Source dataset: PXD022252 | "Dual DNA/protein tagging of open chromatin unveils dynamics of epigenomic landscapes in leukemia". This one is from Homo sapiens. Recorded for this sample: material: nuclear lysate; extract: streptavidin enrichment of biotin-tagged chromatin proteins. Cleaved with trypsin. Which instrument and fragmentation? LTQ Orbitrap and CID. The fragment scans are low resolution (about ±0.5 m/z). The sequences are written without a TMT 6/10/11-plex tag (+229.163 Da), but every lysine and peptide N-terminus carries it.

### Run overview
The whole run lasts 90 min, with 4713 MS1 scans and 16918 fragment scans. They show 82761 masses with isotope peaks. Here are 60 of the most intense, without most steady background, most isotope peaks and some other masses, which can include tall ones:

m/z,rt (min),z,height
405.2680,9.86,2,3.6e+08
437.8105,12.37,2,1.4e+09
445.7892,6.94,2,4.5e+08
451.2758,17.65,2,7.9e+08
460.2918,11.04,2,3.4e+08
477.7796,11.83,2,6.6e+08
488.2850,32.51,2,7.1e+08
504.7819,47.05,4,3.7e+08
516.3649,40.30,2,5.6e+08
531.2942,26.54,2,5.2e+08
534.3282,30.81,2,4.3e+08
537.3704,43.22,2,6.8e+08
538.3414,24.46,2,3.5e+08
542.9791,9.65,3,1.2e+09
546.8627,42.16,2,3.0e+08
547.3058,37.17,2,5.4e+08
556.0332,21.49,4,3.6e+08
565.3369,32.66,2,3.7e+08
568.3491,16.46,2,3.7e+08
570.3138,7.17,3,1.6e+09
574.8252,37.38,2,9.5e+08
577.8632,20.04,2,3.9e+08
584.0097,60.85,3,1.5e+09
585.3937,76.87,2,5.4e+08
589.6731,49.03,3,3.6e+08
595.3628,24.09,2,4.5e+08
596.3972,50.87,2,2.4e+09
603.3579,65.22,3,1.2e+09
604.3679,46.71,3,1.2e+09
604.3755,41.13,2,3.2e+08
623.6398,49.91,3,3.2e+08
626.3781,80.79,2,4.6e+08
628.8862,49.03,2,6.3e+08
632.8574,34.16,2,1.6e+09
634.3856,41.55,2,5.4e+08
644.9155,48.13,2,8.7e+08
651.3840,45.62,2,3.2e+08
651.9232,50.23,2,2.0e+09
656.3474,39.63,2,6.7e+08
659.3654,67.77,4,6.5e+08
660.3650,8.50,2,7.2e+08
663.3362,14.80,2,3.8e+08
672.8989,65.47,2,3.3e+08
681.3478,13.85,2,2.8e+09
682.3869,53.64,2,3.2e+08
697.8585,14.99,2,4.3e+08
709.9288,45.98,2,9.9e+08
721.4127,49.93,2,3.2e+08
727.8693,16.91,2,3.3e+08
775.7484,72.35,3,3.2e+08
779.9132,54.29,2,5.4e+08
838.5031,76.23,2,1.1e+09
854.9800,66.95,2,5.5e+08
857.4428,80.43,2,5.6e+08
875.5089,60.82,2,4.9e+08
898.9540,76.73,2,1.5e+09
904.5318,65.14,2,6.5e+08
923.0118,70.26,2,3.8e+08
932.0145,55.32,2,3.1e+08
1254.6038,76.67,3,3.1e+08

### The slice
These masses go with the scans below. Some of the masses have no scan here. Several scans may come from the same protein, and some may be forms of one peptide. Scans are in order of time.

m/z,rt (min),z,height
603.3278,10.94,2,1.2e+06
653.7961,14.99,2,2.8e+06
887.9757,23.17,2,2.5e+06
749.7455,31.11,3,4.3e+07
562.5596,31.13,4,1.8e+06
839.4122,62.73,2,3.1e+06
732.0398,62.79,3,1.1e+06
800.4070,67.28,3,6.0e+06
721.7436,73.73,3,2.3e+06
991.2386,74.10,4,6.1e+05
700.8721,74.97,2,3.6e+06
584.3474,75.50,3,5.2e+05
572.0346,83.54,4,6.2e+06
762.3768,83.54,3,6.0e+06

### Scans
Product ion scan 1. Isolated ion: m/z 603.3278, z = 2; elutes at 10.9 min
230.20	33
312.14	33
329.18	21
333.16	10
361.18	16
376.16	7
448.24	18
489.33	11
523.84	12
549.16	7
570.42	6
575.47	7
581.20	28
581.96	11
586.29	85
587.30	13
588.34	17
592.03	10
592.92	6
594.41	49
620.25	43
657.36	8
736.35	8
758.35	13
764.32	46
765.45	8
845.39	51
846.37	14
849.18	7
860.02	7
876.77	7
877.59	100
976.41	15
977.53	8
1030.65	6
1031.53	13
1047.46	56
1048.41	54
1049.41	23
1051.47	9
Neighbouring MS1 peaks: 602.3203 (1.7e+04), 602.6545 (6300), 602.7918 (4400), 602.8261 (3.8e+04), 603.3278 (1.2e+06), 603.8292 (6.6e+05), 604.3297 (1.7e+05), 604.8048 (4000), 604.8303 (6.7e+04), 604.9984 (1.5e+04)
Marked peaks: y3+ +PGR 329.18, y5+ +QI 570.42, y6+ +S 657.36, y7+ +T 758.35, y8+ +S 845.39, b1+ +M 361.18, b2+ +S 448.24, b3+ +T 549.16, b5+ +SQ 764.32, b6+ +I 877.59, b8+ +PG 1031.53, y3-NH3+ 312.14, a1+ 333.16, a5+ 736.35, parent-H2O++ 594.41, b5+ M+1 765.45, y8+ M+1 846.37
Peptide candidates:
#1 MSTSQIPGR 99%
Source protein: Casein kinase I isoform delta (CSNK1D, P48730)

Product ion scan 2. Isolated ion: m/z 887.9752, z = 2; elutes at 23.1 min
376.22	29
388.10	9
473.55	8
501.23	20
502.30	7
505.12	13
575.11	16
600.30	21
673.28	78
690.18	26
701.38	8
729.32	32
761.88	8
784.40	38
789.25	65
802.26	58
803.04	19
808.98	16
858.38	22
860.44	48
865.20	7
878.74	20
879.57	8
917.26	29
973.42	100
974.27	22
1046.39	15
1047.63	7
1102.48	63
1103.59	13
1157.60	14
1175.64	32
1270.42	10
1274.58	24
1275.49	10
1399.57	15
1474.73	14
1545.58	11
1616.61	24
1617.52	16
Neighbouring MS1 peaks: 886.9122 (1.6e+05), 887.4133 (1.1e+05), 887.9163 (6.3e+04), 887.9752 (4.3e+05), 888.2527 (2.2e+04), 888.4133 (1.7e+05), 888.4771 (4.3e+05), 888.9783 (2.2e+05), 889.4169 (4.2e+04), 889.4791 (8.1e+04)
Marked peaks: y1+ +K 376.22, y2+ +E 505.12, y4+ +PA 673.28, y5+ +E 802.26, y6+ +D 917.26, y7+ +E 1046.39, y8+ +E 1175.64, y9+ +V 1274.58, y11+ +SL 1474.73, b2+ +AS 388.10, b3+ +L 501.23, b4+ +V 600.30, b5+ +E 729.32, b6+ +E 858.38, b7+ +D 973.42, b8+ +E 1102.48, b10+ +PA 1270.42, b11+ +E 1399.57, y5-H2O+ 784.40, a5+ 701.38, parent-H2O++ 878.74, b3+ M+1 502.30, b7+ M+1 974.27, b8+ M+1 1103.59, y9+ M+1 1275.49
Peptide candidates:
#1 ASLVEEDEPAEK 99%
Source protein: CCAAT/enhancer-binding protein zeta (CEBPZ, Q03701)

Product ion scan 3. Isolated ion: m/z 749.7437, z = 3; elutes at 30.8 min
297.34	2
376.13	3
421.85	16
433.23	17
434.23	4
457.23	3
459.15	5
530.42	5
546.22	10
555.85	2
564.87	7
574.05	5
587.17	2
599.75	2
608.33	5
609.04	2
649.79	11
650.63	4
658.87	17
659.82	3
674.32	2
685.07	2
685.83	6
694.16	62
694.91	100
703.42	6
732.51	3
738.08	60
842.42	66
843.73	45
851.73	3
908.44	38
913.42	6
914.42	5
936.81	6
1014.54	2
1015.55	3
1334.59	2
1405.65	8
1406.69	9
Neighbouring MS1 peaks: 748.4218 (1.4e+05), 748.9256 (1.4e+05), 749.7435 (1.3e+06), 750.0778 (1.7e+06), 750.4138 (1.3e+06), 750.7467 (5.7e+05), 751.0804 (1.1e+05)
Marked peaks: y1+ +K 376.13, y2+ +G 433.23, y3+ +L 546.22, y4+ +Q 674.32, y6+ +PA 842.42, y6++ 421.85, y7+ +A 913.42, y7++ 457.23, y8+ +T 1014.54, b3+ +SAA 459.15, b9++ 530.42, b12+ +SST 1334.59, b13+ +A 1405.65, b13++ 703.42, b17++ 908.44, b10-H2O++ 564.87, b11-H2O++ 608.33, b12-H2O++ 658.87, b13-H2O++ 694.16, y2+ M+1 434.23
Peptide candidates:
#1 SAAPSTLDSSSTAPAQLGK 99%
Source protein: Signal recognition particle receptor subunit beta (SRPRB, Q9Y5M8)

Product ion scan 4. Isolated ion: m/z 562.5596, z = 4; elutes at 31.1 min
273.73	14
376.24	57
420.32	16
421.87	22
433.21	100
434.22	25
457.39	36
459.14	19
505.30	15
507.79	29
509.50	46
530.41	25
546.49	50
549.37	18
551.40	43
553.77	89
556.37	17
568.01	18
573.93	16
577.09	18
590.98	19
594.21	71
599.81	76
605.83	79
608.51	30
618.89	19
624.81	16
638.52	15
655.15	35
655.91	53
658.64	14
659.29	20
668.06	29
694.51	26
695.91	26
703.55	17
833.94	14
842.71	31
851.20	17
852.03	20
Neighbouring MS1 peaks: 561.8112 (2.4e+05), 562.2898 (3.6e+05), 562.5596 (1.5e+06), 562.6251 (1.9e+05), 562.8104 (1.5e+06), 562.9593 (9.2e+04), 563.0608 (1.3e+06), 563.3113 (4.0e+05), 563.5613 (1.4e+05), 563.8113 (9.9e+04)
Same neutral mass as scan 3, at another charge and at about the same time. Shared peaks include scan 3's b3+, b9++, b13++, y1+, y2+, y3+, y6++ and y7++.
Marked peaks: y1+ +K 376.24, y2+ +G 433.21, y3+ +L 546.49, y3++ 273.73, y6++ +PAQ 421.87, y7++ +A 457.39, y8++ +T 507.79, y9++ +S 551.40, y11++ +SS 638.52, y12++ +D 695.91, b3+ +SAA 459.14, b4+ +P 556.37, b9++ 530.41, b10++ +S 573.93, b12++ +ST 668.06, b13++ +A 703.55, b11-H2O++ 608.51, b13-H2O++ 694.51, y6+ or b16-H2O++ 842.71, y2+ M+1 434.22
Peptide candidates:
#1 SAAPSTLDSSSTAPAQLGK 99%
Source protein: Signal recognition particle receptor subunit beta (SRPRB, Q9Y5M8)

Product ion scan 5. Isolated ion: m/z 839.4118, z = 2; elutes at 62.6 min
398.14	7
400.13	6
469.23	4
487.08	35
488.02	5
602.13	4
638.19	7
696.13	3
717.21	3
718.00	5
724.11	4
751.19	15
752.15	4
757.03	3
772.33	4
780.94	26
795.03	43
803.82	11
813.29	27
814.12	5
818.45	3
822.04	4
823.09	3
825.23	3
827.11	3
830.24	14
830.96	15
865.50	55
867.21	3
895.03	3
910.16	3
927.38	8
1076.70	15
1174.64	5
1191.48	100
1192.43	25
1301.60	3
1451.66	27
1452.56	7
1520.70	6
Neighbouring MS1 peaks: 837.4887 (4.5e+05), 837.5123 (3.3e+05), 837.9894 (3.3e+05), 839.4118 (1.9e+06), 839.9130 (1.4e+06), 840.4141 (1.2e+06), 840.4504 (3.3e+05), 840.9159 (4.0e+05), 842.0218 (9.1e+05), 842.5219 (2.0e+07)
Marked peaks: y4+ 487.08, y5+ +D 602.13, y7+ +PN 813.29, y8+ +N 927.38, y11+ +NFL 1301.60, b3+ +FNF 638.19, b4+ +L 751.19, b5+ +N 865.50, b7+ +PN 1076.70, b8+ +D 1191.48, b10+ +PY 1451.66, b11++ +H 795.03, y4-H2O+ 469.23, y7-H2O++ 398.14, b8-NH3+ 1174.64, parent-H2O++ 830.24, y4+ M+1 488.02, b4+ M+1 752.15, y7+ M+1 814.12, b8+ M+1 1192.43, b10+ M+1 1452.56
Peptide candidates:
#1 FNFLNPNDPYHA 99%
Source protein: Splicing factor 3A subunit 1 (SF3A1, Q15459)

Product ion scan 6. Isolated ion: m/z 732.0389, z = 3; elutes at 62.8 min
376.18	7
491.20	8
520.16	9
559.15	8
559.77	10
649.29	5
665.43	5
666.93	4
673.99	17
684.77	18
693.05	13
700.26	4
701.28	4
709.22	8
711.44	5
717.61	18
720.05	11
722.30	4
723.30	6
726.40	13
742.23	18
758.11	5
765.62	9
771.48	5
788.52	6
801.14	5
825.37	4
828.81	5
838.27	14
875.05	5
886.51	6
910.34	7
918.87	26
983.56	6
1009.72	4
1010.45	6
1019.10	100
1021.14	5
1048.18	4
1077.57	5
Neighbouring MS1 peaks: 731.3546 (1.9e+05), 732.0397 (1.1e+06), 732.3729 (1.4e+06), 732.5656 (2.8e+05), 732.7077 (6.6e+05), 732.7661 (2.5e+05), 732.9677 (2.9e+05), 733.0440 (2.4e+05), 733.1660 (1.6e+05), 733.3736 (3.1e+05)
Marked peaks: y1+ +K 376.18, y3+ +GS 520.16, y8++ 559.77, y13++ 825.37, y14++ +V 875.05, y15++ +S 918.87, b8+ 1077.57, b13++ 838.27, parent-H2O+++ 726.40
Peptide candidates:
#1 ESVNAAFEMTLTEGSK + a sodium ion in place of a proton (+21.982 Da) (site open) 40%
Source protein: Enoyl-CoA hydratase, mitochondrial (ECHS1, P30084), if the peptide is right

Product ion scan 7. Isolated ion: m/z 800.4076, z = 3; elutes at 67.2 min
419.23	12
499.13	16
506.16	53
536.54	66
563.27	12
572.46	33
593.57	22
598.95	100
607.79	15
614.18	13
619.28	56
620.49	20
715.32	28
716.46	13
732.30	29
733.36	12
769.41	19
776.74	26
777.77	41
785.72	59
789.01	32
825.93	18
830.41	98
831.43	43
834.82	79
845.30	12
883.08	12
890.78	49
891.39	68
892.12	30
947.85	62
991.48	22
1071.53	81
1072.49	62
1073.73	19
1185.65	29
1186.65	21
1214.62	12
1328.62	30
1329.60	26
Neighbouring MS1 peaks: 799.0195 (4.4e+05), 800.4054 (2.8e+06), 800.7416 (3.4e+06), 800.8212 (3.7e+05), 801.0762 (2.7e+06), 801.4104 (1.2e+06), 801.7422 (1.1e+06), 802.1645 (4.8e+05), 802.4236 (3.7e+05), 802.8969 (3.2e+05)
Marked peaks: y3+ +EDR 419.23, y4+ +S 506.16, y5+ +L 619.28, y6+ +I 732.30, y7+ +L 845.30, y9+ +PE 1071.53, y9++ 536.54, y10+ +N 1185.65, y10++ 593.57, y14++ 785.72, b6+ 830.41, b10+ 1214.62, b10++ 607.79, b11+ +N 1328.62, b13++ +PE 777.77, b14++ +L 834.82, b15++ +I 891.39, b16++ +L 947.85, b10-H2O++ 598.95, b5+ or y6-NH3+ 715.32, y6+ M+1 733.36, b6+ M+1 831.43, y9+ M+1 1072.49, y10+ M+1 1186.65, b11+ M+1 1329.60
Peptide candidates:
#1 GDVTLDPDTANPELILSEDR 90%
Source protein: E3 ubiquitin-protein ligase TRIM11 (TRIM11, Q96F44)

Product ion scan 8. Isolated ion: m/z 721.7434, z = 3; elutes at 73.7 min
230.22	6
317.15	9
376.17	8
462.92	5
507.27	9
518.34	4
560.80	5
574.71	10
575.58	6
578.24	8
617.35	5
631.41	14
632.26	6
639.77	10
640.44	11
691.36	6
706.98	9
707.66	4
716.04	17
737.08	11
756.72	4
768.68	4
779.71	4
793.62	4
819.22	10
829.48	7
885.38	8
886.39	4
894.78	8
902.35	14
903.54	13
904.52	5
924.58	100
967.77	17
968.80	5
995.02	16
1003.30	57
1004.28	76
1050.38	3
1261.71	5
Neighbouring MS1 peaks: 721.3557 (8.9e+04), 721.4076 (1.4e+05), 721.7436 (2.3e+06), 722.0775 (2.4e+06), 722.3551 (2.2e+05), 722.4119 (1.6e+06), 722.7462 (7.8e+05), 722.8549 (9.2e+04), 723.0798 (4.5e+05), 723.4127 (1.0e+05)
Marked peaks: -
Peptide candidates: unidentified

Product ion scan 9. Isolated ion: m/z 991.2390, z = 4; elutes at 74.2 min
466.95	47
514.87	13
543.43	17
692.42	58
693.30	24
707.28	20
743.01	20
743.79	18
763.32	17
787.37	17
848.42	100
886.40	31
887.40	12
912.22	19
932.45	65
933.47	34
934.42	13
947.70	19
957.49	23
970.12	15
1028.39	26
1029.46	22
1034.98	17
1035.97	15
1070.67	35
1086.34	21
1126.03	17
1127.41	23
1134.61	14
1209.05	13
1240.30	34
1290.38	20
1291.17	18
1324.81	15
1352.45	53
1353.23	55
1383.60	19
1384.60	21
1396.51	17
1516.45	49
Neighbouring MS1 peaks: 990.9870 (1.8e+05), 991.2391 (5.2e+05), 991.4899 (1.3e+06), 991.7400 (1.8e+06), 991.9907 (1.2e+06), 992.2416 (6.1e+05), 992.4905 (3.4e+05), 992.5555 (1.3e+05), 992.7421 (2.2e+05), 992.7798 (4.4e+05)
Marked peaks: y6+ 707.28, y9+ +PGA 932.45, y9++ 466.95, y14+ 1383.60, y14++ 692.42, y15++ +T 743.01, y17++ +PI 848.42, y18++ +Q 912.22, y19++ +A 947.70, y22++ +DLM 1127.41, y23++ +Y 1209.05, y26++ +GN(+0.98)D 1352.45, b5+ 787.37, b6+ +V 886.40, b7+ +A 957.49, b8+ +A 1028.39, b8++ 514.87, b9++ +G 543.43, b18++ 1034.98, b19++ +A 1070.67, b20++ +Q 1134.61, b23++ +PIT 1290.38, b6+ M+1 887.40, y9+ M+1 933.47
Peptide candidates:
#1 GSYSYVAAGSSGN(+0.98)DYDLMAQPITPGPSIPGAPQPIPR 70%
Source protein: Lysine-specific histone demethylase 1A (KDM1A, O60341), if the peptide is right

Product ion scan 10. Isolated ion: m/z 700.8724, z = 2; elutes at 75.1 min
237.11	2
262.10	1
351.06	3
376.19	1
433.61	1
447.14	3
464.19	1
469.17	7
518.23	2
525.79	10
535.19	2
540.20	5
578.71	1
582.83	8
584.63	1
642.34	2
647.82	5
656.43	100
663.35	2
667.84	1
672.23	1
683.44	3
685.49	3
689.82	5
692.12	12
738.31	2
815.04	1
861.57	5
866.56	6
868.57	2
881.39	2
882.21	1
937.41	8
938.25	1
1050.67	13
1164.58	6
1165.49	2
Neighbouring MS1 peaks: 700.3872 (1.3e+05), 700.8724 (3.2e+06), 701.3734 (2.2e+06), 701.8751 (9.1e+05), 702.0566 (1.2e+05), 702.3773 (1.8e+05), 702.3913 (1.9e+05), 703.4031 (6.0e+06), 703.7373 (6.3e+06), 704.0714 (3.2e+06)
Marked peaks: y2+ +FA 237.11, y3+ +N 351.06, y4+ +L 464.19, y6+ +QA 663.35, y8+ +PT 861.57, b2+ +YF 540.20, b4+ +PT 738.31, b5+ +Q 866.56, b6+ +A 937.41, b7+ +L 1050.67, b8+ +N 1164.58, y4-NH3+ 447.14, parent-H2O++ 692.12, b6+ M+1 938.25, b8+ M+1 1165.49
Peptide candidates:
#1 YFPTQALNFA 99%
Source protein: ADP/ATP translocase 2 (SLC25A5, P05141) (or a close relative)

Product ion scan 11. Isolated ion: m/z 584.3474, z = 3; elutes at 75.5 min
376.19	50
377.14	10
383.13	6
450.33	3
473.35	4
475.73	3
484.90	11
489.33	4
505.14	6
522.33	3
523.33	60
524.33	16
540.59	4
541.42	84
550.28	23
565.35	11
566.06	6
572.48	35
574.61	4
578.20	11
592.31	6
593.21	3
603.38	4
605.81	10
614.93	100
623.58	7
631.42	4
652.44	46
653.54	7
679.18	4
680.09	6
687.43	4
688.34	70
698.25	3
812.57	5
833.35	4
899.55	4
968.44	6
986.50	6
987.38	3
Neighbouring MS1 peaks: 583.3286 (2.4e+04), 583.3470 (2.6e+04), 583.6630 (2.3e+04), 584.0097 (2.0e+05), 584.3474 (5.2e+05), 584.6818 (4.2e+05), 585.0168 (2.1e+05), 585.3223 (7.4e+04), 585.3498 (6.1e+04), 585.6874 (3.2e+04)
Marked peaks: y1+ +K 376.19, y2+ +F 523.33, y3+ +E 652.44, b5+ 812.57, b6+ +S 899.55, b6++ 450.33, b7+ +S 986.50, b8++ +L 550.28, b9++ +E 614.93, b10++ +F 688.34, b7-H2O++ 484.90, b8-H2O++ 541.42, b9-H2O++ 605.81, y1+ M+1 377.14, y2+ M+1 524.33, y3+ M+1 653.54, b7+ M+1 987.38
Peptide candidates:
#1 LLELNSSLEFK 99%
Source protein: E3 ubiquitin-protein transferase RMND5B (RMND5B, Q96G75)

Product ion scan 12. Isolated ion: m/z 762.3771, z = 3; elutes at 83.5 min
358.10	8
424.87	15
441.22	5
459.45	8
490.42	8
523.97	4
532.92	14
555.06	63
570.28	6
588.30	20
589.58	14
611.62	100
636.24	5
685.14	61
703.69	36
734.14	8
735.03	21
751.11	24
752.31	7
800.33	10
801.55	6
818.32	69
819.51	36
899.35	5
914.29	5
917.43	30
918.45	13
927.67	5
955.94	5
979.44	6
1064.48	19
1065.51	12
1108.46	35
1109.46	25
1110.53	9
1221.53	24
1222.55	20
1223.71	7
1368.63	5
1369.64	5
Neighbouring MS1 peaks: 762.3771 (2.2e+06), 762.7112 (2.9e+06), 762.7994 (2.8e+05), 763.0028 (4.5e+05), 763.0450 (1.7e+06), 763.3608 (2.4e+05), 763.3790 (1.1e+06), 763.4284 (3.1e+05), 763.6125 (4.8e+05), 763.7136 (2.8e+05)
Marked peaks: y3+ +ET(-18.01)K 588.30, y5+ +DD 818.32, y6+ +V 917.43, y7+ +F 1064.48, y7++ 532.92, y8++ +I 589.58, b3+ +FMQ 636.24, b5++ +DP 424.87, b6+ +M 979.44, b7+ +E 1108.46, b7++ 555.06, b8+ +I 1221.53, b8++ 611.62, b9+ +F 1368.63, b9++ 685.14, y2-H2O+ 441.22, y3-H2O+ 570.28, y5-H2O+ 800.33, y6-H2O+ 899.35, y7-H2O++ 523.97, y5+ M+1 819.51, y6+ M+1 918.45, y7+ M+1 1065.51, b7+ M+1 1109.46, b8+ M+1 1222.55, b9+ M+1 1369.64
Peptide candidates:
#1 FMQDPMEIFVDDET(-18.01)K 85%
Source protein: Spliceosome RNA helicase DDX39B (DDX39B, Q13838)

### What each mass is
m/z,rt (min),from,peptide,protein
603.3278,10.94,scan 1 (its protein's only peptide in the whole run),MSTSQIPGR,CSNK1D (rests on one peptide)
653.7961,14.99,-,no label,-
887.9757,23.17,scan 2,ASLVEEDEPAEK,CEBPZ
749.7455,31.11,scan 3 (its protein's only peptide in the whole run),SAAPSTLDSSSTAPAQLGK,SRPRB (rests on one peptide)
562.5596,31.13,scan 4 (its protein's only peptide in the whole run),SAAPSTLDSSSTAPAQLGK,SRPRB (rests on one peptide)
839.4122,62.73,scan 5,FNFLNPNDPYHA,SF3A1
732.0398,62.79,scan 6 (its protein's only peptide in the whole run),"ESVNAAFEMTLTEGSK and a sodium ion in place of a proton (+21.982 Da), position not fixed by the fragments (only a guess)","ECHS1, if the peptide is right (rests on one peptide)"
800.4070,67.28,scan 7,GDVTLDPDTANPELILSEDR,TRIM11
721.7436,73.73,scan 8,no label,-
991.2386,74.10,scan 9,GSYSYVAAGSSGN(+0.98)DYDLMAQPITPGPSIPGAPQPIPR (uncertain),"KDM1A, if the peptide is right"
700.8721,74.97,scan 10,YFPTQALNFA,SLC25A5 (or a close relative)
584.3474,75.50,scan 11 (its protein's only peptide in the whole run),LLELNSSLEFK,RMND5B (rests on one peptide)
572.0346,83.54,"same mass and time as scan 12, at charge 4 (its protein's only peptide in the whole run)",FMQDPMEIFVDDET(-18.01)K,DDX39B (rests on one peptide)
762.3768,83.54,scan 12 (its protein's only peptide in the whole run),FMQDPMEIFVDDET(-18.01)K,DDX39B (rests on one peptide)